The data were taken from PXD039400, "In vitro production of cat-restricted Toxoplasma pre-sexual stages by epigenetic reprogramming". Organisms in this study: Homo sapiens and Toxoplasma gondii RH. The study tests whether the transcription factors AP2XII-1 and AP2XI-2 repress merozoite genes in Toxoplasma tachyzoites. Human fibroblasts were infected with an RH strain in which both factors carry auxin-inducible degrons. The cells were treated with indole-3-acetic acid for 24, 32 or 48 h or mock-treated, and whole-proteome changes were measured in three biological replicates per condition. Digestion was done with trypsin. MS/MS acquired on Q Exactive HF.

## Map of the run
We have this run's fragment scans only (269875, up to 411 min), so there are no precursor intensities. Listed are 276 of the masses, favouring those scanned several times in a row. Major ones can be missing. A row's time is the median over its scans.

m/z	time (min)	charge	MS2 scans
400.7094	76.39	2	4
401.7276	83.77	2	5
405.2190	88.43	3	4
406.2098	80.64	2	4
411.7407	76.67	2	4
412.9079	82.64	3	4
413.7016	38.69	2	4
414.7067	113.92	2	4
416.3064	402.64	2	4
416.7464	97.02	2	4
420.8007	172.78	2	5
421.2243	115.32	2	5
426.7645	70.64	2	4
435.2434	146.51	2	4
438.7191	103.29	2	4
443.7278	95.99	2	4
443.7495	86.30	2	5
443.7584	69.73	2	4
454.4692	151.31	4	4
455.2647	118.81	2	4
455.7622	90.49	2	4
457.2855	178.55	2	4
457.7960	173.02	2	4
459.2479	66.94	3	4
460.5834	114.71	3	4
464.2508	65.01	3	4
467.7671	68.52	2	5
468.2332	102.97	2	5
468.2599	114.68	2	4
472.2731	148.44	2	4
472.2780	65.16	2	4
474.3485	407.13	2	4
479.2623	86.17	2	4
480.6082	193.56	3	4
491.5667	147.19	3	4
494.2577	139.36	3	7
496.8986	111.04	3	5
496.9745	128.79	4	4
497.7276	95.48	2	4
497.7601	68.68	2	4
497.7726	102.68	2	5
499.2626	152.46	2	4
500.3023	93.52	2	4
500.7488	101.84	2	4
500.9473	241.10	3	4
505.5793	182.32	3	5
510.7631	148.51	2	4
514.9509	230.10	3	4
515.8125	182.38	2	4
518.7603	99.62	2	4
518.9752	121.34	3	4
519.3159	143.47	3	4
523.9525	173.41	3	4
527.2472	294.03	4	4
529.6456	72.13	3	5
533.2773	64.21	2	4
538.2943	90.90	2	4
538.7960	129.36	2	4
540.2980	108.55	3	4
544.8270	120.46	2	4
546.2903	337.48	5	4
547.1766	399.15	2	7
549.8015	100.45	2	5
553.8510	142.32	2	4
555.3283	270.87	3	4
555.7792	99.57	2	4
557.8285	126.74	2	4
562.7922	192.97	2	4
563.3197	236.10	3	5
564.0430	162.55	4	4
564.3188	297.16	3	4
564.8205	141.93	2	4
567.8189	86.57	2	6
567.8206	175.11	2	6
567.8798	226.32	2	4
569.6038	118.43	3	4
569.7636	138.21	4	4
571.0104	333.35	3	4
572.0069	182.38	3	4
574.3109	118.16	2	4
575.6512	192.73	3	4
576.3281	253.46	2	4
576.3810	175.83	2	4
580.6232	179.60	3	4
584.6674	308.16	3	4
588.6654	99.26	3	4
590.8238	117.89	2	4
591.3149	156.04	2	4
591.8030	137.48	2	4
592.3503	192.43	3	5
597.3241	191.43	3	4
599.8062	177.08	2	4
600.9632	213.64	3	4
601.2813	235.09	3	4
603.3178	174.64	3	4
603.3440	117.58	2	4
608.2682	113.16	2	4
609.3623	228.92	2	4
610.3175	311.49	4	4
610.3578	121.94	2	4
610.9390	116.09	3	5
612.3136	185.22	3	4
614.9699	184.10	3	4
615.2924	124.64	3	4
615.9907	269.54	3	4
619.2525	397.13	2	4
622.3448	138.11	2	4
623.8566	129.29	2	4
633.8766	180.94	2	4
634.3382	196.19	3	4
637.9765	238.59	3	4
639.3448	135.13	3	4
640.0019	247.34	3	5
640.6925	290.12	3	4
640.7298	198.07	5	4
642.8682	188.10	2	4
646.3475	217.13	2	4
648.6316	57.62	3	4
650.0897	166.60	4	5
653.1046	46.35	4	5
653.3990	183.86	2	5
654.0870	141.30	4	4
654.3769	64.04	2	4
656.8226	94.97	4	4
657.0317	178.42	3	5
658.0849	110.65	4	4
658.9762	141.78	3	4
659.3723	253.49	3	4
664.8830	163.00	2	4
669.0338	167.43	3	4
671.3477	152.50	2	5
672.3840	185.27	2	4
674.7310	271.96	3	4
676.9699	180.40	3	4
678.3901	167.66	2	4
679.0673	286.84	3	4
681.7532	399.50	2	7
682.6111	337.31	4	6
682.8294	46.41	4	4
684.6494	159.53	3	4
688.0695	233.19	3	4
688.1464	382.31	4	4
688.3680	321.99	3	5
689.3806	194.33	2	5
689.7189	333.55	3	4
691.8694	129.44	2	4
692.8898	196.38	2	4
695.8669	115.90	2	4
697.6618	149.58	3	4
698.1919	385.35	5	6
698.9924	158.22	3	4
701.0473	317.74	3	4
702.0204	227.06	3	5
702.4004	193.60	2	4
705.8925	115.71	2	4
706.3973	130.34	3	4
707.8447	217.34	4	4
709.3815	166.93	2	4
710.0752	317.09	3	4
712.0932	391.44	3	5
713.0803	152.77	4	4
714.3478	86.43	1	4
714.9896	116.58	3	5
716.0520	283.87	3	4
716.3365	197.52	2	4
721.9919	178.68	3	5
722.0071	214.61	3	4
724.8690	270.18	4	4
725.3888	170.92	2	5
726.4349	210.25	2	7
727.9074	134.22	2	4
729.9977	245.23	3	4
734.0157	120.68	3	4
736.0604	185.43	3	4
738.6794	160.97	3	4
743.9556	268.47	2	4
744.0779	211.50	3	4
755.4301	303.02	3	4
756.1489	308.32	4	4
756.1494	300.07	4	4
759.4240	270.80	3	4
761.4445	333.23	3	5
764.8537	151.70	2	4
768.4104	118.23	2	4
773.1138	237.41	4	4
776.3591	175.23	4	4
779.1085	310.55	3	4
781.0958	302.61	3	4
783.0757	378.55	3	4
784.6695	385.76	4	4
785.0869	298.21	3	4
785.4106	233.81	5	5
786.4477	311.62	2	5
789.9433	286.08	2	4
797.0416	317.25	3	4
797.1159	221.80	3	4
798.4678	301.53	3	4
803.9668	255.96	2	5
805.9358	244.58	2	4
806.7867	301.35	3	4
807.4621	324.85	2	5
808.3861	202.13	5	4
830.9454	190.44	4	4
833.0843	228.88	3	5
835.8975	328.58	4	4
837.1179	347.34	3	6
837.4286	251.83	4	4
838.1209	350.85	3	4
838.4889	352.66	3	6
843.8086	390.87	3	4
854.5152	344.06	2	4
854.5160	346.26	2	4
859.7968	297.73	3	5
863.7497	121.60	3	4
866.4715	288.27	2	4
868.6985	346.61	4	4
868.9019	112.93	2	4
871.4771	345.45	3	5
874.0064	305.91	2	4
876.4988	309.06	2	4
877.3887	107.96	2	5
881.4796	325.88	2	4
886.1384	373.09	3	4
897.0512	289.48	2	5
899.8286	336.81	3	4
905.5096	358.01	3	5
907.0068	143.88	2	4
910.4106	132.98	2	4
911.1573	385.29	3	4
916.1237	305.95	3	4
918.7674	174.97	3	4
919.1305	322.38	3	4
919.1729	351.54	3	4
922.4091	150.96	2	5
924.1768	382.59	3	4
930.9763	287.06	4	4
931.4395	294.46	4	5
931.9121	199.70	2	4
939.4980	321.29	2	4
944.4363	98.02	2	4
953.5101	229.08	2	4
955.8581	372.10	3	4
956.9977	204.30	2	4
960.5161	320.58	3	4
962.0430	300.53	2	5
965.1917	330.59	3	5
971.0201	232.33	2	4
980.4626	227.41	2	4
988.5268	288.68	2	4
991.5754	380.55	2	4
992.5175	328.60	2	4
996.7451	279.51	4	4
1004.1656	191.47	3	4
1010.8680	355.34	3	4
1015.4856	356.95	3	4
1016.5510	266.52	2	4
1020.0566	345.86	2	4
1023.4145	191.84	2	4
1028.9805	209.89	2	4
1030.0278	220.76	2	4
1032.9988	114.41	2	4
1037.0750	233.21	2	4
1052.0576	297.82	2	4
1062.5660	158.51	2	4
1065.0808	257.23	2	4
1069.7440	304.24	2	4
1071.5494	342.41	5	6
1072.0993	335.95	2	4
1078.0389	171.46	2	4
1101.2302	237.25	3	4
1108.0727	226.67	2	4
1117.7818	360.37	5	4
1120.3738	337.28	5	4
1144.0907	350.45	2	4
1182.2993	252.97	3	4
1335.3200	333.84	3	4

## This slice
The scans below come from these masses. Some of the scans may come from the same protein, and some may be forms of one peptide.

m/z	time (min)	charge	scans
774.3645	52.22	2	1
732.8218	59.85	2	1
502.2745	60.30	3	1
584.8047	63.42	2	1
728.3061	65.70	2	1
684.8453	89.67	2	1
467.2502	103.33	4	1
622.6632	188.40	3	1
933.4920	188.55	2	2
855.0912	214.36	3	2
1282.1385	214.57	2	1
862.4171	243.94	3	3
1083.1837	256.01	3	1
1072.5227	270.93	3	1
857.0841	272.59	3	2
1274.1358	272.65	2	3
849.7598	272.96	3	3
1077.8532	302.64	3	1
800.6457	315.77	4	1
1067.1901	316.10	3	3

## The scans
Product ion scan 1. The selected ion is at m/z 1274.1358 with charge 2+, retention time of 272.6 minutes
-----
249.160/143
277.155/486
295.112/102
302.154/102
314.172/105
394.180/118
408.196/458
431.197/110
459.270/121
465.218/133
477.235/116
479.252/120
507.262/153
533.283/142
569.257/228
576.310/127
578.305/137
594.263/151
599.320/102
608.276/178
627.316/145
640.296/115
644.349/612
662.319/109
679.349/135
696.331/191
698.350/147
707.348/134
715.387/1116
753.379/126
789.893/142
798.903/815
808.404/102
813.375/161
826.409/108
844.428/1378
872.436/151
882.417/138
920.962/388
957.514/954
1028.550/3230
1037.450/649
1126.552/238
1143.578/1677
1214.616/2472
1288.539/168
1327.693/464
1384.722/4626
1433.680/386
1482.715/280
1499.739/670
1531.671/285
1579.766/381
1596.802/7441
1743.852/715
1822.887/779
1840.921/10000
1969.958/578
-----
Explained peaks: 249.160 = a2; 277.155 = b2; 295.112 = int YM; 302.154 = int MVA; 314.172 = int AIE; 394.180 = int YMV; 408.196 = b3; 431.197 = int MVAE; 459.270 = y4; 465.218 = int YMVA; 507.262 = b4; 569.257 = int PDGLAD; 578.305 = b5; 627.316 = y6-NH3; 644.349 = y6; 679.349 = a6; 707.348 = b6; 715.387 = y7; 789.893 = y16-H2O²⁺; 798.903 = y16²⁺; 826.409 = y8-H2O; 844.428 = y8; 872.436 = y17²⁺; 920.962 = y18²⁺; 957.514 = y9; 1028.550 = y10; 1126.552 = y11-NH3; 1143.578 = y11; 1214.616 = y12; 1327.693 = y13; 1384.722 = y14; 1482.715 = y15-NH3; 1499.739 = y15; 1579.766 = y16-NH3; 1596.802 = y16; 1743.852 = y17; 1840.921 = y18; 1969.958 = y19
Ranking:
  LYMVAEPFPDGLADAIEAGQVNAR (confidence 99%)
Source protein: Elongation factor 2, putative (BN1205_043820, B6KID3, Toxoplasma gondii)

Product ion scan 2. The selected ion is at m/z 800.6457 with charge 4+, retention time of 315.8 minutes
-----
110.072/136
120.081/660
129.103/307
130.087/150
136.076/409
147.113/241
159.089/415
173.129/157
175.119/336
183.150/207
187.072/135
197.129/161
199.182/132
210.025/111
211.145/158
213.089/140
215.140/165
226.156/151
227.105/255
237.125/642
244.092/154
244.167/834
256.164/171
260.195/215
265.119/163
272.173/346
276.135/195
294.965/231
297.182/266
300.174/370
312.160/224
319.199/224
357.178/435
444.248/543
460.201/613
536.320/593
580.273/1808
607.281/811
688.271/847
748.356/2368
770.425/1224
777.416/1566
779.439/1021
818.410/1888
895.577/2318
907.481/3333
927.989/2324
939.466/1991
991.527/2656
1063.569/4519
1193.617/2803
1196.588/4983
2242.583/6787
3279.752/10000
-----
Explained peaks: 120.081 = immonium F; 129.103 = y1-H2O; 130.087 = y1-NH3; 136.076 = immonium Y; 147.113 = y1; 159.089 = immonium W; 260.195 = y2; 272.173 = a2; 300.174 = b2; 357.178 = int LNE; 460.201 = b3; 607.281 = b4; 779.439 = y6; 907.481 = y7; 1063.569 = y9
Ranking:
  IWC[Carbamidomethyl]FGPETTGANMLIDTTQGVQYLNEIK (confidence 90%)
Source protein: Elongation factor 2, putative (BN1205_043820, B6KID3, Toxoplasma gondii)

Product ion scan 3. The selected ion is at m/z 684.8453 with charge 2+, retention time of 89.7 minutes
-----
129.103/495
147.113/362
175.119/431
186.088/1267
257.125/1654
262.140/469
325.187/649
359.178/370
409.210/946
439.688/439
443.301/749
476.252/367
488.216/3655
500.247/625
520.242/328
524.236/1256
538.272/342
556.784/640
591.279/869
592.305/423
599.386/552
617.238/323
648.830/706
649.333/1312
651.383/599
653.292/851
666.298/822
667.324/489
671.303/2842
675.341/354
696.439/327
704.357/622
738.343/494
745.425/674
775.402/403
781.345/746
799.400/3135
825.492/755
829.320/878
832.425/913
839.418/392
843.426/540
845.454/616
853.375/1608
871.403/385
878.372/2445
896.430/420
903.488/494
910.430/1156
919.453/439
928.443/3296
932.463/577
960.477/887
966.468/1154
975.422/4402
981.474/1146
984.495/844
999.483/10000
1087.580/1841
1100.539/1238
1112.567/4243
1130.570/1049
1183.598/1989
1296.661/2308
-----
Explained peaks: 129.103 = y1-H2O; 147.113 = y1; 186.088 = b2; 257.125 = b3; 262.140 = y2; 409.210 = y3; 476.252 = int AEKF; 500.247 = y8²⁺; 520.242 = int EKFD; 524.236 = y4; 556.784 = y9²⁺; 592.305 = y10²⁺; 649.333 = y11²⁺; 653.292 = y5-H2O; 671.303 = y5; 799.400 = y6; 845.454 = b8; 910.430 = y7-H2O; 928.443 = y7; 960.477 = b9; 981.474 = y8-H2O; 999.483 = y8; 1112.567 = y9; 1183.598 = y10
Ranking:
  ANALAEKFDFDK (confidence 99%)
Source protein: Elongation factor 2, putative (BN1205_043820, B6KID3, Toxoplasma gondii)
Likely also present: IMNVIGEPVDEC[Carbamidomethyl]GPVPAKK, 3+, precursor 685.02. Ions: 359.178 = b3; 443.301 = y4; 696.439 = y7; 1100.539 = y10; 1296.661 = y12

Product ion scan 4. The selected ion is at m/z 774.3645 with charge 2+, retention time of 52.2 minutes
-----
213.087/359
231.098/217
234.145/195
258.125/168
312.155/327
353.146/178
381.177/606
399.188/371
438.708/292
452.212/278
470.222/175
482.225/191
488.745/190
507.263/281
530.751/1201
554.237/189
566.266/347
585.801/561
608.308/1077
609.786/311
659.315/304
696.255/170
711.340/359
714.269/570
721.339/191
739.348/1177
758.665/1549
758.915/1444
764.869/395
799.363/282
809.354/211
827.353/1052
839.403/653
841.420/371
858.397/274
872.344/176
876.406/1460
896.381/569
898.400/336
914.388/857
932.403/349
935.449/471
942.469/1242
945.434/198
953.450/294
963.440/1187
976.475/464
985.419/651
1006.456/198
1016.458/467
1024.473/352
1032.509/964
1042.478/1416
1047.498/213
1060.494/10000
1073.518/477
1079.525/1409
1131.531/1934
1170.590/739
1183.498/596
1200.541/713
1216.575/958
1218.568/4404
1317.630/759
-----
Explained peaks: 213.087 = b2-H2O; 231.098 = b2; 234.145 = y2; 312.155 = b3-H2O; 399.188 = b4-H2O; 438.708 = y7²⁺; 470.222 = b5-H2O; 482.225 = y8²⁺; 507.263 = y4; 530.751 = y9²⁺; 554.237 = int PSHMT; 566.266 = y10²⁺; 608.308 = y5; 609.786 = y11²⁺; 659.315 = y12²⁺; 714.269 = int PSHMTC[Carbamidomethyl]; 721.339 = y6-H2O; 739.348 = y6; 858.397 = y7-H2O; 876.406 = y7; 945.434 = y8-H2O; 963.440 = y8; 1042.478 = y9-H2O; 1060.494 = y9; 1131.531 = y10; 1183.498 = b11-H2O; 1218.568 = y11; 1317.630 = y12
Ranking:
  ETVSAPSHMTC[Carbamidomethyl]LSK (confidence 99%)
Source protein: Elongation factor 2, putative (BN1205_043820, B6KID3, Toxoplasma gondii)

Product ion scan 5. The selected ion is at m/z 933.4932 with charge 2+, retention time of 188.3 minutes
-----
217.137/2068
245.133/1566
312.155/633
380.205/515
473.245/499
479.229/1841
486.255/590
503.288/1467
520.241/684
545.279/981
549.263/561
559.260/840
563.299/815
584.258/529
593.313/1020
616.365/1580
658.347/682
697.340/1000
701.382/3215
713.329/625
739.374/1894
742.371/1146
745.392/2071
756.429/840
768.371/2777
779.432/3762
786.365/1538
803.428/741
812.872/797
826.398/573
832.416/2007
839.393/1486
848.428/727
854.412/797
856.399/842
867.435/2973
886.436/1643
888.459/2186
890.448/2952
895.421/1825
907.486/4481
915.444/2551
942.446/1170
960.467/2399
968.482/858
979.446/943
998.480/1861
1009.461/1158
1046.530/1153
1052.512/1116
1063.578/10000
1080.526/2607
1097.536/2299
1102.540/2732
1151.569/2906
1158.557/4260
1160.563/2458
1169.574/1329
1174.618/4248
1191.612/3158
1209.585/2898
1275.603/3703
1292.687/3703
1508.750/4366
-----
Compared with scan 2, the neutral mass is about 1333.58 Da lighter. Shared peaks include scan 2's y6, y7 and y9.
Explained peaks: 217.137 = a2; 245.133 = b2; 473.245 = b4; 486.255 = y4-NH3; 503.288 = y4; 520.241 = int YLNE; 616.365 = y5; 779.432 = y6; 786.365 = b7-NH3; 890.448 = y7-NH3; 907.486 = y7; 942.446 = b9-NH3; 1063.578 = y9; 1174.618 = y10-NH3; 1292.687 = y11; 1508.750 = y13
Ranking:
  MLIDTTQGVQYLNEIK (confidence 99%)
Source protein: Elongation factor 2, putative (BN1205_043820, B6KID3, Toxoplasma gondii)

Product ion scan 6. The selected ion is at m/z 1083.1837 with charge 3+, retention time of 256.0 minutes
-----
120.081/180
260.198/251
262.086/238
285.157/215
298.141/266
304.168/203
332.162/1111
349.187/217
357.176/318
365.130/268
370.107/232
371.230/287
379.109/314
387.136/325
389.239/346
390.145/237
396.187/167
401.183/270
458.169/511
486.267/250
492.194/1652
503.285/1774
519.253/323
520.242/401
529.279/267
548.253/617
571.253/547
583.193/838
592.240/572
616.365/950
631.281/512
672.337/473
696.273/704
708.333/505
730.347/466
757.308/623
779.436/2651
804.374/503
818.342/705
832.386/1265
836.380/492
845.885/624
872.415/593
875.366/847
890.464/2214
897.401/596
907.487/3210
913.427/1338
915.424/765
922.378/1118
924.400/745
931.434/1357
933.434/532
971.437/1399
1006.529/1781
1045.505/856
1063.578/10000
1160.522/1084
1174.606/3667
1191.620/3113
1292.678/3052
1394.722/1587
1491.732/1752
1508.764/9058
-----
Compared with scan 2, this peptide measures about 47.98 Da heavier. Recurring here: scan 2's y2, y6, y7 and y9.
Explained peaks: 120.081 = immonium F; 260.198 = y2; 262.086 = int NM[Oxidation]; 285.157 = int QGV; 304.168 = a2; 332.162 = b2; 357.176 = int LNE; 365.130 = int C[Carbamidomethyl]FG; 371.230 = y3-H2O; 379.109 = int W[Dioxidation]C[Carbamidomethyl]; 389.239 = y3; 390.145 = int GANM[Oxidation]; 492.194 = b3; 503.285 = y4; 519.253 = int QYLN; 520.242 = int YLNE; 616.365 = y5; 696.273 = b5; 779.436 = y6; 890.464 = y7-NH3; 907.487 = y7; 922.378 = b7; 1063.578 = y9; 1174.606 = y10-NH3; 1191.620 = y10; 1292.678 = y11; 1491.732 = y13-NH3; 1508.764 = y13
Ranking:
  IW[Dioxidation]C[Carbamidomethyl]FGPETTGANM[Oxidation]LIDTTQGVQYLNEIK (confidence 90%)
Source protein: Elongation factor 2, putative (BN1205_043820, B6KID3, Toxoplasma gondii)

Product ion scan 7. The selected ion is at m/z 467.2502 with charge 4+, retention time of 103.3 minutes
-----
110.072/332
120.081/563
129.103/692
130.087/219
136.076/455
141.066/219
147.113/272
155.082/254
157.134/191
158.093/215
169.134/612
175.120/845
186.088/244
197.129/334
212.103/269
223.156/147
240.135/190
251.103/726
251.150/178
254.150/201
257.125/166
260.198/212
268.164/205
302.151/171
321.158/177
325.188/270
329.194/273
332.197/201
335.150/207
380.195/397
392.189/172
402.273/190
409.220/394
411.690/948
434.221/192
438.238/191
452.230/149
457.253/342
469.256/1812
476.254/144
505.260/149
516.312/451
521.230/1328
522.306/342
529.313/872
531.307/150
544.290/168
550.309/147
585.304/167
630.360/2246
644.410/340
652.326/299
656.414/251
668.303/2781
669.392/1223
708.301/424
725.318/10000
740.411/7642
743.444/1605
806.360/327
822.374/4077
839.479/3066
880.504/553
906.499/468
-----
Against scan 3, this peptide measures about 497.30 Da heavier. Shared peaks include scan 3's b2, b3 and y1. Moved by the same mass: scan 3's y3 to 906.499 (y8 here).
Explained peaks: 120.081 = immonium F; 129.103 = y1-H2O; 130.087 = y1-NH3; 147.113 = y1; 158.093 = a2; 186.088 = b2; 257.125 = b3; 260.198 = y2; 402.273 = y4; 516.312 = y5; 644.410 = y6; 906.499 = y8
Ranking:
  ANALAEKFDFDKNAALK (confidence 90%)
Source protein: Elongation factor 2, putative (BN1205_043820, B6KID3, Toxoplasma gondii)
Likely also present: IPGFWC[Carbamidomethyl]R, 2+, precursor 468.23. Ions: 175.120 = y1; 268.164 = b3; 335.150 = y2; 521.230 = y3; 668.303 = y4; 725.318 = y5; 822.374 = y6

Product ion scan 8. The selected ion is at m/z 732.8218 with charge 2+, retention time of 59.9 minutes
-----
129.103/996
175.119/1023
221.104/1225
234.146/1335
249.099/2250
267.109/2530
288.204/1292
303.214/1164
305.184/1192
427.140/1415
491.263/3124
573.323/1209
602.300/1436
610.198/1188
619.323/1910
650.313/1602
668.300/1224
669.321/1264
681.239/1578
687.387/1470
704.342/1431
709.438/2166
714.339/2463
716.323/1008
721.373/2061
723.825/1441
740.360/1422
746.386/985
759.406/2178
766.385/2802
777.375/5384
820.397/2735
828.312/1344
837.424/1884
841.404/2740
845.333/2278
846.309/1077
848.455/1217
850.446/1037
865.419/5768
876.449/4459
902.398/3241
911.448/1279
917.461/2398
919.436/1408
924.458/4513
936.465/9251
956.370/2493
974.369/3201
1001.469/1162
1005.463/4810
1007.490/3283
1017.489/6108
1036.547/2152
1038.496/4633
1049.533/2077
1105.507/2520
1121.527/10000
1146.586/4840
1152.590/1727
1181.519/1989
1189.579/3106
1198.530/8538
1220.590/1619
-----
Explained peaks: 129.103 = y1-H2O; 234.146 = y2; 249.099 = b2-H2O; 267.109 = b2; 305.184 = y3; 427.140 = b3; 491.263 = y4; 602.300 = y5-NH3; 610.198 = b5-H2O; 619.323 = y5; 668.300 = y11²⁺; 681.239 = b6-H2O; 723.825 = parent-H2O²⁺; 766.385 = y6; 820.397 = y7-NH3; 828.312 = b7-H2O; 837.424 = y7; 846.309 = b7; 924.458 = y8; 956.370 = b8-H2O; 974.369 = b8; 1038.496 = y9; 1181.519 = y10-NH3; 1198.530 = y10
Ranking:
  EHC[Carbamidomethyl]NSAFQWASK (confidence 99%)
Source protein: Elongation factor 2, putative (BN1205_043820, B6KID3, Toxoplasma gondii)

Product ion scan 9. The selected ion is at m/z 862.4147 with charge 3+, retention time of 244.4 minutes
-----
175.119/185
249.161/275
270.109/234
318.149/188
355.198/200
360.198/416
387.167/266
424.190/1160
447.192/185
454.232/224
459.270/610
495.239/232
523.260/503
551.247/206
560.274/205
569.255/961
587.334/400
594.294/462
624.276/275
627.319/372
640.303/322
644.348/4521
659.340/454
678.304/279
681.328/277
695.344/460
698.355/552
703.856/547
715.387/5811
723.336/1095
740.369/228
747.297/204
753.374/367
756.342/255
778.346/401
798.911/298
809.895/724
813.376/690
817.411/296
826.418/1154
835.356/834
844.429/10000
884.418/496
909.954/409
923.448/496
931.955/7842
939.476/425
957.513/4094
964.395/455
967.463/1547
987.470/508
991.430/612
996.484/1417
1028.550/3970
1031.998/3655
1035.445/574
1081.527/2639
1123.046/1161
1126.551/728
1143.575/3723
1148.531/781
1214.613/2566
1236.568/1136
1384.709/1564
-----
Against scan 1, the neutral mass is about 37.97 Da heavier. The peaks in common include scan 1's y6, y7, y8, y9, y10, y11, y12 and y14.
Explained peaks: 175.119 = y1; 249.161 = a2; 318.149 = int M[Oxidation]VA; 360.198 = y3; 424.190 = b3; 447.192 = int M[Oxidation]VAE; 459.270 = y4; 523.260 = b4; 587.334 = y5; 594.294 = b5; 627.319 = y6-NH3; 644.348 = y6; 659.340 = b6-CH4SO; 695.344 = a6; 698.355 = y7-NH3; 715.387 = y7; 723.336 = b6; 809.895 = y16²⁺; 826.418 = y8-H2O; 844.429 = y8; 923.448 = y18-NH3²⁺; 931.955 = y18²⁺; 957.513 = y9; 967.463 = b8; 987.470 = y19-H2O²⁺; 996.484 = y19²⁺; 1028.550 = y10; 1031.998 = y20²⁺; 1081.527 = y21²⁺; 1126.551 = y11-NH3; 1143.575 = y11; 1214.613 = y12; 1236.568 = y23²⁺; 1384.709 = y14
Ranking:
  LYM[Oxidation]VAEPFPDGLADAIEAGQVNAR with a sodium ion in place of a proton (+21.982 Da); the site is not settled (confidence 90%)
Source protein: Elongation factor 2, putative (BN1205_043820, B6KID3, Toxoplasma gondii)

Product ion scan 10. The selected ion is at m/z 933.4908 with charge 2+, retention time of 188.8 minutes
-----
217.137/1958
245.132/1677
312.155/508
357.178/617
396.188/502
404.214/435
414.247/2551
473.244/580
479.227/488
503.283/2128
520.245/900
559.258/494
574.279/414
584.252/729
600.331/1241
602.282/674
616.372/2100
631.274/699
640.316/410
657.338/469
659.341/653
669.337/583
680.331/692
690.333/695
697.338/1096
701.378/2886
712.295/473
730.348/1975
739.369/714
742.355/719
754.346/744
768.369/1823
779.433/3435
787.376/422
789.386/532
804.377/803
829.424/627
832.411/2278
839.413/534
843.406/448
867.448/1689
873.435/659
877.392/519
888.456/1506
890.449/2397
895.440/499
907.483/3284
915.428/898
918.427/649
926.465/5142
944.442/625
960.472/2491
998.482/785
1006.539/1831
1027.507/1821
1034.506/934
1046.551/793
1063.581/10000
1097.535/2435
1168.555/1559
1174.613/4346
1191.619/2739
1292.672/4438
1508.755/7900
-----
Same precursor as scan 5. Recurring here: that scan's b4, y4, y5, y6, y7, y9, y11 and y13.
Explained peaks: 217.137 = a2; 245.132 = b2; 357.178 = int LNE; 473.244 = b4; 503.283 = y4; 574.279 = b5; 616.372 = y5; 657.338 = b6-H2O; 779.433 = y6; 843.406 = b8-NH3; 890.449 = y7-NH3; 907.483 = y7; 1006.539 = y8; 1046.551 = y9-NH3; 1063.581 = y9; 1174.613 = y10-NH3; 1191.619 = y10; 1292.672 = y11; 1508.755 = y13
Ranking:
  MLIDTTQGVQYLNEIK (confidence 99%)
Source protein: Elongation factor 2, putative (BN1205_043820, B6KID3, Toxoplasma gondii)

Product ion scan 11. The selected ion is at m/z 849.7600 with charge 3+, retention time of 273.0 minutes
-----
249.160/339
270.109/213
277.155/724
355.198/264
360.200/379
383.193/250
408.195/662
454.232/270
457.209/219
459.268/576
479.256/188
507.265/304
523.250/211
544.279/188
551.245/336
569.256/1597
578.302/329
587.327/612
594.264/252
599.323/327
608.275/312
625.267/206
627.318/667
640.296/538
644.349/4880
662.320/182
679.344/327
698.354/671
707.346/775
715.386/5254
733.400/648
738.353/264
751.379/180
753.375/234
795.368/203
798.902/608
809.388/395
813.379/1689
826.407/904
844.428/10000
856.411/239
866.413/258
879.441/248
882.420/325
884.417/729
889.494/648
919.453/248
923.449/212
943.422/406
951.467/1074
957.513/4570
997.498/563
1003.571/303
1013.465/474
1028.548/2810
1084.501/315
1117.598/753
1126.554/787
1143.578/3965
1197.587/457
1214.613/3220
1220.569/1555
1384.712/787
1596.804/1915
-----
Same neutral mass as scan 1, at another charge and at about the same time. The peaks in common include scan 1's y8, y9, y10, y11, y12, y14, y16 and y16²⁺.
Explained peaks: 249.160 = a2; 270.109 = int PDG; 277.155 = b2; 360.200 = y3; 383.193 = int PDGL; 408.195 = b3; 454.232 = int PDGLA; 457.209 = int PFPD; 459.268 = y4; 479.256 = y9²⁺; 507.265 = b4; 569.256 = int PDGLAD; 578.302 = b5; 587.327 = y5; 627.318 = y6-NH3; 644.349 = y6; 698.354 = y7-NH3; 707.346 = b6; 715.386 = y7; 798.902 = y16²⁺; 844.428 = y8; 951.467 = b8; 957.513 = y9; 1028.548 = y10; 1126.554 = y11-NH3; 1143.578 = y11; 1197.587 = y12-NH3; 1214.613 = y12; 1220.569 = b11; 1384.712 = y14; 1596.804 = y16
Ranking:
  LYMVAEPFPDGLADAIEAGQVNAR (confidence 99%)
Source protein: Elongation factor 2, putative (BN1205_043820, B6KID3, Toxoplasma gondii)

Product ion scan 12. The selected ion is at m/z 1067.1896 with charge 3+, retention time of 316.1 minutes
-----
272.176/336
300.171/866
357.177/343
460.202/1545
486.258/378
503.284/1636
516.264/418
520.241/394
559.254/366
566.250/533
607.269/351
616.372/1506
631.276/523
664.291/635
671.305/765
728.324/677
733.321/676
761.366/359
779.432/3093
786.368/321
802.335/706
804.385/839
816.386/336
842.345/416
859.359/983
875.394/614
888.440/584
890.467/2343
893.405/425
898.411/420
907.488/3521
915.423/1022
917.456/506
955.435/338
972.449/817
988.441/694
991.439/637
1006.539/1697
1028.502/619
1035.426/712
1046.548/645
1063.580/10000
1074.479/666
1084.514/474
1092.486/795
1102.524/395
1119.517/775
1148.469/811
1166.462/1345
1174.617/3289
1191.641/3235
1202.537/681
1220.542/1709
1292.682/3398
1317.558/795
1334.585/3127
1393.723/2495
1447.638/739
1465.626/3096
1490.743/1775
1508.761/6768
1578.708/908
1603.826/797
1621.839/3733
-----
Same neutral mass as scan 2, at another charge and at about the same time. Shared peaks include scan 2's b2, b3, b4, y6, y7 and y9.
Explained peaks: 272.176 = a2; 300.171 = b2; 357.177 = int LNE; 460.202 = b3; 486.258 = y4-NH3; 503.284 = y4; 520.241 = int YLNE; 607.269 = b4; 616.372 = y5; 664.291 = b5; 779.432 = y6; 890.467 = y7-NH3; 907.488 = y7; 991.439 = b8; 1046.548 = y9-NH3; 1063.580 = y9; 1074.479 = b9-H2O; 1092.486 = b9; 1174.617 = y10-NH3; 1191.641 = y10; 1202.537 = b11-H2O; 1220.542 = b11; 1292.682 = y11; 1317.558 = b12-NH3; 1334.585 = b12; 1393.723 = y12; 1465.626 = b13; 1490.743 = y13-H2O; 1508.761 = y13; 1578.708 = b14; 1603.826 = y14-H2O; 1621.839 = y14
Ranking:
  IWC[Carbamidomethyl]FGPETTGANMLIDTTQGVQYLNEIK (confidence 99%)
Source protein: Elongation factor 2, putative (BN1205_043820, B6KID3, Toxoplasma gondii)

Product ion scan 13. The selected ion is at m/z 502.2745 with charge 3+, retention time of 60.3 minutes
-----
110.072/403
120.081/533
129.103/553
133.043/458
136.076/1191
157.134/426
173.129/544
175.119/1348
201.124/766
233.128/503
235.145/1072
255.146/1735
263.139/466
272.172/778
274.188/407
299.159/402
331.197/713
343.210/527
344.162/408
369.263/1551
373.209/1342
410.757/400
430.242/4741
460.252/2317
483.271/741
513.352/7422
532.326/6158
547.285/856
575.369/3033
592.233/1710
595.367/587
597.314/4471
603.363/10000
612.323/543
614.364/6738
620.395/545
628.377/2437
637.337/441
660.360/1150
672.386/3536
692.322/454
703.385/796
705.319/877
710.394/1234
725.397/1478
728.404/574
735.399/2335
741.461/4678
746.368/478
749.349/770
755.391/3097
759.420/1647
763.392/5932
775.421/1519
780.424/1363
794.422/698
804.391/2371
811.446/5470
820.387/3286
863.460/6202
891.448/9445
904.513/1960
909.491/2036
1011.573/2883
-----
Explained peaks: 133.043 = immonium C(cam); 136.076 = immonium Y; 175.119 = y1; 255.146 = y2-NH3; 272.172 = y2; 343.210 = y3; 369.263 = b3; 430.242 = y4; 483.271 = y5-H2O; 532.326 = b4; 575.369 = a5; 603.363 = b5; 614.364 = y6; 725.397 = y7-NH3; 735.399 = a6; 746.368 = b6-NH3; 763.392 = b6; 863.460 = a7; 891.448 = b7
Ranking:
  RVLYAC[Carbamidomethyl]QLASAPR (confidence 99%)
Source protein: Elongation factor 2, putative (BN1205_043820, B6KID3, Toxoplasma gondii)
Likely also present: AGTPYTVTLHGEVR, 3+, precursor 500.93. Ions: 274.188 = y2; 460.252 = y4; 597.314 = y5; 710.394 = y6; 811.446 = y7

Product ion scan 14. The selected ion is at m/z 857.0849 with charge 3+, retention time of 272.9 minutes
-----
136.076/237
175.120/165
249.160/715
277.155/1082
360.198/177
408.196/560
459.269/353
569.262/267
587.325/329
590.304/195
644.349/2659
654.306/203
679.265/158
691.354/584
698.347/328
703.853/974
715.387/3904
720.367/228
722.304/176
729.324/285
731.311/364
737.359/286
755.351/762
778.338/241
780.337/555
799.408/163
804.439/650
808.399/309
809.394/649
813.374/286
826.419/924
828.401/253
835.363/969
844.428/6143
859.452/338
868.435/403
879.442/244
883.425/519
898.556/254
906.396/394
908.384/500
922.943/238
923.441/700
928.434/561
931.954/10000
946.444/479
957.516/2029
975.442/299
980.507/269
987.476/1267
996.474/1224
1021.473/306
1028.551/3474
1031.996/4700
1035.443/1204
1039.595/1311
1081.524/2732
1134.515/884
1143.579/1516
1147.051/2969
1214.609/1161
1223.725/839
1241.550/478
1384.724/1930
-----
Against scan 9, the neutral mass is about 15.99 Da lighter. Shared peaks include scan 9's y10, y11, y12, y14, y18²⁺, y19²⁺, y20²⁺ and y21²⁺. Shifted by that mass: scan 9's b3 to 408.196.
Explained peaks: 136.076 = immonium Y; 175.120 = y1; 249.160 = a2; 277.155 = b2; 360.198 = y3; 408.196 = b3; 459.269 = y4; 587.325 = y5; 644.349 = y6; 715.387 = y7; 826.419 = y8-H2O; 844.428 = y8; 883.425 = y17²⁺; 922.943 = y18-H2O²⁺; 923.441 = y18-NH3²⁺; 931.954 = y18²⁺; 957.516 = y9; 987.476 = y19-H2O²⁺; 996.474 = y19²⁺; 1028.551 = y10; 1031.996 = y20²⁺; 1081.524 = y21²⁺; 1143.579 = y11; 1147.051 = y22²⁺; 1214.609 = y12; 1384.724 = y14
Ranking:
  LYMVAEPFPDGLADAIEAGQVNAR with a sodium ion in place of a proton (+21.982 Da) (unlocalised) (confidence 90%)
Source protein: Elongation factor 2, putative (BN1205_043820, B6KID3, Toxoplasma gondii)

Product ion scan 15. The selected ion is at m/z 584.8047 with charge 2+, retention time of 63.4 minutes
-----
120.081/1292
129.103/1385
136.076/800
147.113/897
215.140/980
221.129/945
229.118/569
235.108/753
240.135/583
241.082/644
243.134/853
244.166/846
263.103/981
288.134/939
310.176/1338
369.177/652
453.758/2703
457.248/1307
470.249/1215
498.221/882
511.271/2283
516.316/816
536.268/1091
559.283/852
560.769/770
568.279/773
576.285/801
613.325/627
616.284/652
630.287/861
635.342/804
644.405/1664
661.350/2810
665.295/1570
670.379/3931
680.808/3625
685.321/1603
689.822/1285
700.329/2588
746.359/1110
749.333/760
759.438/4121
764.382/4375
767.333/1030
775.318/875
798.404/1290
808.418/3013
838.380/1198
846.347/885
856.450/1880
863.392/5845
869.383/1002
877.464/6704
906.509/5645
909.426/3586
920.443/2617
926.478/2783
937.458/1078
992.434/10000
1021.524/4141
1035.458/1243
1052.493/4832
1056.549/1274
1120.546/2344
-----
Compared with scan 7, the neutral mass is about 697.38 Da lighter. The peaks in common include scan 7's y1, y5, y6 and y8.
Explained peaks: 120.081 = immonium F; 129.103 = y1-H2O; 147.113 = y1; 235.108 = a2; 263.103 = b2; 453.758 = y8²⁺; 511.271 = y9²⁺; 516.316 = y5; 644.405 = y6; 749.333 = b6-H2O; 759.438 = y7; 767.333 = b6; 838.380 = b7; 906.509 = y8; 1021.524 = y9
Ranking:
  FDFDKNAALK (confidence 99%)
Source protein: Elongation factor 2, putative (BN1205_043820, B6KID3, Toxoplasma gondii)

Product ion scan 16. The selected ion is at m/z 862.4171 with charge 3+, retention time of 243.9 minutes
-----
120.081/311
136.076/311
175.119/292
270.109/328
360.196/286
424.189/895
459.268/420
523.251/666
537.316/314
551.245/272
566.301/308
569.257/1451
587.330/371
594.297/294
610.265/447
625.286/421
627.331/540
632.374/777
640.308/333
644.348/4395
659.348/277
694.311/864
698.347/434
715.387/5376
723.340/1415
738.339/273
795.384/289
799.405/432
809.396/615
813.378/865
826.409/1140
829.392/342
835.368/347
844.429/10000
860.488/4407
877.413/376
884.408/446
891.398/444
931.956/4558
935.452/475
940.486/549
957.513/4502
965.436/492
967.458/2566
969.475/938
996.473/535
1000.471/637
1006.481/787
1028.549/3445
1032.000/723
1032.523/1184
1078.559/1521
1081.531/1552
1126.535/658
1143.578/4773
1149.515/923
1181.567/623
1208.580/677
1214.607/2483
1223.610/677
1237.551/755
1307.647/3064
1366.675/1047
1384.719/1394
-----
Same precursor as scan 9 and at about the same time. Recurring here: scan 9's y10, y11, y12, y14, y18²⁺, y19²⁺, y20²⁺ and y21²⁺.
Explained peaks: 120.081 = immonium F; 136.076 = immonium Y; 175.119 = y1; 360.196 = y3; 424.189 = b3; 459.268 = y4; 566.301 = a5; 587.330 = y5; 594.297 = b5; 644.348 = y6; 715.387 = y7; 723.340 = b6; 844.429 = y8; 931.956 = y18²⁺; 940.486 = y9-NH3; 957.513 = y9; 967.458 = b8; 996.473 = y19²⁺; 1028.549 = y10; 1032.000 = y20²⁺; 1081.531 = y21²⁺; 1143.578 = y11; 1214.607 = y12; 1384.719 = y14
Ranking:
  LYM[Oxidation]VAEPFPDGLADAIEAGQVNAR, carrying a sodium ion in place of a proton (+21.982 Da) at an undetermined site (confidence 90%)
Source protein: Elongation factor 2, putative (BN1205_043820, B6KID3, Toxoplasma gondii)

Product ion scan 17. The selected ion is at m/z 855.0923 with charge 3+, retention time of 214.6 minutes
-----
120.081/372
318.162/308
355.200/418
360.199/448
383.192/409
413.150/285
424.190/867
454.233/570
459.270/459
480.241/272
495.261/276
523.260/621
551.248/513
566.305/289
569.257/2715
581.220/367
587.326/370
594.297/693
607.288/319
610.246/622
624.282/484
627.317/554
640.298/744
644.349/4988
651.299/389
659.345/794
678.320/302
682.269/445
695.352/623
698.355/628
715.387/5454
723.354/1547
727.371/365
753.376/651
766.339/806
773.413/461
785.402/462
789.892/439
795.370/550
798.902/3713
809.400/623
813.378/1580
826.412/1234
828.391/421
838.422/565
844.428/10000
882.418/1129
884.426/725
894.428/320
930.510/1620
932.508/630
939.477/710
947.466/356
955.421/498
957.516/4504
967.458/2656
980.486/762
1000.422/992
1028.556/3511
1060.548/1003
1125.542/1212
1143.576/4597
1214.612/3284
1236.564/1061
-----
Relative to scan 11, this peptide measures about 16.00 Da heavier. The peaks in common include that scan's y6, y7, y8, y9, y10, y11, y12 and y16²⁺. Moved by the same mass: that scan's b3 to 424.190, b4 to 523.260, b5 to 594.297, b8 to 967.458, b11 to 1236.564.
Explained peaks: 120.081 = immonium F; 360.199 = y3; 383.192 = int PDGL; 424.190 = b3; 454.233 = int PDGLA; 459.270 = y4; 495.261 = a4; 523.260 = b4; 566.305 = a5; 569.257 = int PDGLAD; 587.326 = y5; 594.297 = b5; 627.317 = y6-NH3; 644.349 = y6; 659.345 = b6-CH4SO; 698.355 = y7-NH3; 715.387 = y7; 789.892 = y16-H2O²⁺; 798.902 = y16²⁺; 826.412 = y8-H2O; 844.428 = y8; 957.516 = y9; 967.458 = b8; 1028.556 = y10; 1143.576 = y11; 1214.612 = y12; 1236.564 = b11
Ranking:
  LYM[Oxidation]VAEPFPDGLADAIEAGQVNAR (confidence 99%)
Source protein: Elongation factor 2, putative (BN1205_043820, B6KID3, Toxoplasma gondii)

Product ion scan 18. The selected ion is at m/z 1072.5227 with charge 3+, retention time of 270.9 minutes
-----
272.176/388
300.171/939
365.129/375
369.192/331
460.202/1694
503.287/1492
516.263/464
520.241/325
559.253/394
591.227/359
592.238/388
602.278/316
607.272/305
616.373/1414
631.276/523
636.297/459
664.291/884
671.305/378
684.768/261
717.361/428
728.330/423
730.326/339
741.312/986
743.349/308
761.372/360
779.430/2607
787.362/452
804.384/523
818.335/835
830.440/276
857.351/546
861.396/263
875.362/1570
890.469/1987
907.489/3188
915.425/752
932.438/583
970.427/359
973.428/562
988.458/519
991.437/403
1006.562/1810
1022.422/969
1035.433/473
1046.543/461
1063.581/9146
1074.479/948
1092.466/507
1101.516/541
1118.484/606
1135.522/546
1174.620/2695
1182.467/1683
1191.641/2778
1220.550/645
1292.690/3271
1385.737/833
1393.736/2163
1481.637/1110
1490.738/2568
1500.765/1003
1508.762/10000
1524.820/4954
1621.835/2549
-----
Against scan 2, this peptide measures about 15.99 Da heavier. Recurring here: that scan's b2, b3, b4, y6, y7 and y9.
Explained peaks: 272.176 = a2; 300.171 = b2; 365.129 = int C[Carbamidomethyl]FG; 460.202 = b3; 503.287 = y4; 520.241 = int YLNE; 607.272 = b4; 616.373 = y5; 636.297 = a5; 664.291 = b5; 779.430 = y6; 890.469 = y7-NH3; 907.489 = y7; 973.428 = b8-H2O; 991.437 = b8; 1006.562 = y8; 1046.543 = y9-NH3; 1063.581 = y9; 1074.479 = b9-H2O; 1174.620 = y10-NH3; 1191.641 = y10; 1220.550 = b11; 1292.690 = y11; 1393.736 = y12; 1481.637 = b13; 1490.738 = y13-H2O; 1508.762 = y13; 1621.835 = y14
Ranking:
  IWC[Carbamidomethyl]FGPETTGANM[Oxidation]LIDTTQGVQYLNEIK (confidence 99%)
Source protein: Elongation factor 2, putative (BN1205_043820, B6KID3, Toxoplasma gondii)

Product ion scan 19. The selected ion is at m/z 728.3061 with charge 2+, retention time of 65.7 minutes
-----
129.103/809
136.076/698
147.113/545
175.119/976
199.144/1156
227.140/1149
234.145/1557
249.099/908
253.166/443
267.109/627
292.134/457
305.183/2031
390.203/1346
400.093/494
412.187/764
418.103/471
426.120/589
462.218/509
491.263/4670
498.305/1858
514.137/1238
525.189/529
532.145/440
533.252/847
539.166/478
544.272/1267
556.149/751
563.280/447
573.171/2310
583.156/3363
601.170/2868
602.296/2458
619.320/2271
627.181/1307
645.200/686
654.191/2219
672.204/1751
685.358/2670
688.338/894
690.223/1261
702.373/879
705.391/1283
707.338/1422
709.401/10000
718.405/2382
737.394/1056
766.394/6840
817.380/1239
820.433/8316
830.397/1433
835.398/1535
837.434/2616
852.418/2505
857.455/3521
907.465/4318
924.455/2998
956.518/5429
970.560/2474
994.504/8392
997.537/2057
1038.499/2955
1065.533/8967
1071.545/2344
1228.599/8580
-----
Against scan 8, this peptide measures about 9.03 Da lighter. Shared peaks include that scan's y2, y3, y4, y5, y6, y7, y8 and y9. Shifted by that mass: that scan's b3 to 418.103.
Explained peaks: 129.103 = y1-H2O; 147.113 = y1; 234.145 = y2; 249.099 = b2-H2O; 267.109 = b2; 305.183 = y3; 400.093 = b3-H2O; 418.103 = b3; 462.218 = int FQW; 491.263 = y4; 514.137 = b4-H2O; 532.145 = b4; 533.252 = int AFQW; 601.170 = b5-H2O; 602.296 = y5-NH3; 619.320 = y5; 672.204 = b6-H2O; 690.223 = b6; 766.394 = y6; 837.434 = y7; 924.455 = y8; 1038.499 = y9
Ranking:
  EHC[Trioxidation]NSAFQWASK (confidence 90%)
Source protein: Elongation factor 2, putative (BN1205_043820, B6KID3, Toxoplasma gondii)

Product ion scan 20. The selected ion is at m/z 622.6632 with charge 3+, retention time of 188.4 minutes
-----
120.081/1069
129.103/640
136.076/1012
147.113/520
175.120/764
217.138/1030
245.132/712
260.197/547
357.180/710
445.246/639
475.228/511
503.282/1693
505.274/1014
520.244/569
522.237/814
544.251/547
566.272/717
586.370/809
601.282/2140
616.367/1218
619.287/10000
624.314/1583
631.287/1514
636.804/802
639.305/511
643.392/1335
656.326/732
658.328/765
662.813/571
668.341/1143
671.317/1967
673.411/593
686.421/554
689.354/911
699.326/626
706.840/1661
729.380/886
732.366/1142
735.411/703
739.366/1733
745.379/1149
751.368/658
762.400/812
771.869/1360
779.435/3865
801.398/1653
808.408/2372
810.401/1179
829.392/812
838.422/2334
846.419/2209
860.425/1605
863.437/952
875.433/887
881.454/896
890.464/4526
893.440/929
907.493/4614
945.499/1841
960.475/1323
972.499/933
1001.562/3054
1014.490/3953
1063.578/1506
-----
The same neutral mass as scan 10, in a different charge state and at about the same time. Shared peaks include scan 10's b2, y4, y5, y6, y7 and y9.
Explained peaks: 129.103 = y1-H2O; 136.076 = immonium Y; 147.113 = y1; 217.138 = a2; 245.132 = b2; 260.197 = y2; 357.180 = int LNE; 445.246 = y7-H2O²⁺; 503.282 = y4; 520.244 = int YLNE; 616.367 = y5; 762.400 = y6-NH3; 779.435 = y6; 860.425 = b8; 890.464 = y7-NH3; 907.493 = y7; 1063.578 = y9
Ranking:
  MLIDTTQGVQYLNEIK (confidence 99%)
Source protein: Elongation factor 2, putative (BN1205_043820, B6KID3, Toxoplasma gondii)

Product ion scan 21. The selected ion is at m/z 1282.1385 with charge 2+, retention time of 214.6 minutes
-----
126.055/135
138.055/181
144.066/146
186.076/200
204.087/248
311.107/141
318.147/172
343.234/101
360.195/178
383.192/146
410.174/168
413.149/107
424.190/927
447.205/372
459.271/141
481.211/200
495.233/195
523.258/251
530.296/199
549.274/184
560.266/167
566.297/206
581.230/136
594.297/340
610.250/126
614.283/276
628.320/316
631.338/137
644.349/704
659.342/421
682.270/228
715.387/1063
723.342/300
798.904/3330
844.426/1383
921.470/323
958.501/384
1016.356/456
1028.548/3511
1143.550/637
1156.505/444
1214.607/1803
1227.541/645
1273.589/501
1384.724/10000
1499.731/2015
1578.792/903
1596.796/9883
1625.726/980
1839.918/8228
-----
Same neutral mass as scan 17, in a different charge state and at about the same time. Shared peaks include that scan's y3, y4, y6, y7, y8, y10, y12 and y16²⁺.
Explained peaks: 311.107 = int YM[Oxidation]; 318.147 = int M[Oxidation]VA; 360.195 = y3; 383.192 = int PDGL; 410.174 = int YM[Oxidation]V; 424.190 = b3; 459.271 = y4; 481.211 = int YM[Oxidation]VA; 523.258 = b4; 530.296 = b5-CH4SO; 594.297 = b5; 644.349 = y6; 659.342 = b6-CH4SO; 715.387 = y7; 723.342 = b6; 798.904 = y16²⁺; 844.426 = y8; 1028.548 = y10; 1214.607 = y12; 1384.724 = y14; 1499.731 = y15; 1578.792 = y16-H2O; 1596.796 = y16
Ranking:
  LYM[Oxidation]VAEPFPDGLADAIEAGQVNAR (confidence 99%)
Source protein: Elongation factor 2, putative (BN1205_043820, B6KID3, Toxoplasma gondii)

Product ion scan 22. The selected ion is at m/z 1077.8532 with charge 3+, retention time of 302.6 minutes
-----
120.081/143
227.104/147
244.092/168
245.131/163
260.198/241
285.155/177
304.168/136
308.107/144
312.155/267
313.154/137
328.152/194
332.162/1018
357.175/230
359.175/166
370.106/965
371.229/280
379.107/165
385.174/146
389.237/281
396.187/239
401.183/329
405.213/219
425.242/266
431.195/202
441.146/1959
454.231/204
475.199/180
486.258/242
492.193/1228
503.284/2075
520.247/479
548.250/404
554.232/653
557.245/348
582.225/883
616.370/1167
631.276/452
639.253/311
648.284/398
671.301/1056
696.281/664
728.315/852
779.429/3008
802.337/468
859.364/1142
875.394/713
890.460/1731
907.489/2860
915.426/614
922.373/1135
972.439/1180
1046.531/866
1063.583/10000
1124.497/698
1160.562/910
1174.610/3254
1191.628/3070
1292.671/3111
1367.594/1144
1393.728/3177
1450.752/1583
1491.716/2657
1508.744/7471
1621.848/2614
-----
Compared with scan 6, this peptide measures about 15.99 Da lighter. The peaks in common include that scan's y4, y5, y6, y7, y9, y10, y11 and y13.
Explained peaks: 120.081 = immonium F; 227.104 = int PE; 244.092 = int NE; 245.131 = int ML; 260.198 = y2; 285.155 = int QGV; 304.168 = a2; 308.107 = int C[Carbamidomethyl]F; 328.152 = int PET; 332.162 = b2; 357.175 = int LNE; 359.175 = int NML; 371.229 = y3-H2O; 379.107 = int W[Dioxidation]C[Carbamidomethyl]; 385.174 = int GPET; 389.237 = y3; 405.213 = int QYL; 431.195 = int FGPE; 486.258 = y4-NH3; 492.193 = b3; 503.284 = y4; 616.370 = y5; 639.253 = b4; 696.281 = b5; 779.429 = y6; 890.460 = y7-NH3; 907.489 = y7; 922.373 = b7; 1046.531 = y9-NH3; 1063.583 = y9; 1174.610 = y10-NH3; 1191.628 = y10; 1292.671 = y11; 1393.728 = y12; 1491.716 = y13-NH3; 1508.744 = y13; 1621.848 = y14
Ranking:
  IW[Dioxidation]C[Carbamidomethyl]FGPETTGANMLIDTTQGVQYLNEIK (confidence 90%)
Source protein: Elongation factor 2, putative (BN1205_043820, B6KID3, Toxoplasma gondii)

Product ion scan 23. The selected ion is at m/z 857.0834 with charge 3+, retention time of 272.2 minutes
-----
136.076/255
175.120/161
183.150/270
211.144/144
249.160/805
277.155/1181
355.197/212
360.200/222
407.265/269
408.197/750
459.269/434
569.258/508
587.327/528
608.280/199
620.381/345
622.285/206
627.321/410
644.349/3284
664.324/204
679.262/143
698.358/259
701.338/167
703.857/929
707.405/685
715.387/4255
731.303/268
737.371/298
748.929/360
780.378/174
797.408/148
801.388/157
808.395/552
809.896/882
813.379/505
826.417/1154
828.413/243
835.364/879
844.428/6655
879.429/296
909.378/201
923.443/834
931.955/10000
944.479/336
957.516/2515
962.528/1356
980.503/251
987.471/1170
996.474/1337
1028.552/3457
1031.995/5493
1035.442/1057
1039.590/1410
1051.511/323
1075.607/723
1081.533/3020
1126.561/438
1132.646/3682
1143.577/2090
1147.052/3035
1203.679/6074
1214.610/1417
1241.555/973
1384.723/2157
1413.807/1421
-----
The same precursor as scan 14. Shared peaks include that scan's y11, y12, y14, y18²⁺, y19²⁺, y20²⁺, y21²⁺ and y22²⁺.
Explained peaks: 136.076 = immonium Y; 175.120 = y1; 249.160 = a2; 277.155 = b2; 360.200 = y3; 408.197 = b3; 459.269 = y4; 587.327 = y5; 627.321 = y6-NH3; 644.349 = y6; 698.358 = y7-NH3; 715.387 = y7; 801.388 = y16-NH3²⁺; 809.896 = y16²⁺; 826.417 = y8-H2O; 844.428 = y8; 923.443 = y18-NH3²⁺; 931.955 = y18²⁺; 957.516 = y9; 987.471 = y19-H2O²⁺; 996.474 = y19²⁺; 1028.552 = y10; 1031.995 = y20²⁺; 1081.533 = y21²⁺; 1126.561 = y11-NH3; 1143.577 = y11; 1147.052 = y22²⁺; 1214.610 = y12; 1384.723 = y14
Ranking:
  LYMVAEPFPDGLADAIEAGQVNAR with a sodium ion in place of a proton (+21.982 Da); the site is not settled (confidence 90%)
Source protein: Elongation factor 2, putative (BN1205_043820, B6KID3, Toxoplasma gondii)

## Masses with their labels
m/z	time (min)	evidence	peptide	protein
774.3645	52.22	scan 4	ETVSAPSHMTC[Carbamidomethyl]LSK	Elongation factor 2, putative (B6KID3)
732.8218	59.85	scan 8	EHC[Carbamidomethyl]NSAFQWASK	Elongation factor 2, putative (B6KID3)
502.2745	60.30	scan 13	RVLYAC[Carbamidomethyl]QLASAPR	Elongation factor 2, putative (B6KID3)
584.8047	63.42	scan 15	FDFDKNAALK	Elongation factor 2, putative (B6KID3)
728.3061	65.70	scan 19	EHC[Trioxidation]NSAFQWASK	Elongation factor 2, putative (B6KID3)
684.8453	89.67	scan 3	ANALAEKFDFDK	Elongation factor 2, putative (B6KID3)
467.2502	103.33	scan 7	ANALAEKFDFDKNAALK	Elongation factor 2, putative (B6KID3)
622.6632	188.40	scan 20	MLIDTTQGVQYLNEIK	Elongation factor 2, putative (B6KID3)
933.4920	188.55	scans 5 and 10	MLIDTTQGVQYLNEIK	Elongation factor 2, putative (B6KID3)
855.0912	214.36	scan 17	LYM[Oxidation]VAEPFPDGLADAIEAGQVNAR	Elongation factor 2, putative (B6KID3)
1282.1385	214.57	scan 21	LYM[Oxidation]VAEPFPDGLADAIEAGQVNAR	Elongation factor 2, putative (B6KID3)
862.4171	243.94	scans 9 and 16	LYM[Oxidation]VAEPFPDGLADAIEAGQVNAR with a sodium ion in place of a proton (+21.982 Da); the site is not settled	Elongation factor 2, putative (B6KID3)
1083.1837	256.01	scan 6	IW[Dioxidation]C[Carbamidomethyl]FGPETTGANM[Oxidation]LIDTTQGVQYLNEIK	Elongation factor 2, putative (B6KID3)
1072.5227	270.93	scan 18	IWC[Carbamidomethyl]FGPETTGANM[Oxidation]LIDTTQGVQYLNEIK	Elongation factor 2, putative (B6KID3)
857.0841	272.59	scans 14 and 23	LYMVAEPFPDGLADAIEAGQVNAR plus a sodium ion in place of a proton (+21.982 Da), site not determined	Elongation factor 2, putative (B6KID3)
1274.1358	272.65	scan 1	LYMVAEPFPDGLADAIEAGQVNAR	Elongation factor 2, putative (B6KID3)
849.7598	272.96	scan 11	LYMVAEPFPDGLADAIEAGQVNAR	Elongation factor 2, putative (B6KID3)
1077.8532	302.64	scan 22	IW[Dioxidation]C[Carbamidomethyl]FGPETTGANMLIDTTQGVQYLNEIK	Elongation factor 2, putative (B6KID3)
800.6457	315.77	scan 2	IWC[Carbamidomethyl]FGPETTGANMLIDTTQGVQYLNEIK	Elongation factor 2, putative (B6KID3)
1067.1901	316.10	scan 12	IWC[Carbamidomethyl]FGPETTGANMLIDTTQGVQYLNEIK	Elongation factor 2, putative (B6KID3)

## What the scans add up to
- Scans 1, 2, 3, 4, 5, 6, 7, 8, 9, 10, 11, 12, 13, 14, 15, 16, 17, 18, 19, 20, 21, 22 and 23: 9 peptides of Elongation factor 2, putative (BN1205_043820, B6KID3, Toxoplasma gondii). These scans cover residues 555-568, 576-599, 606-662 and 701-713 of its 832 residues.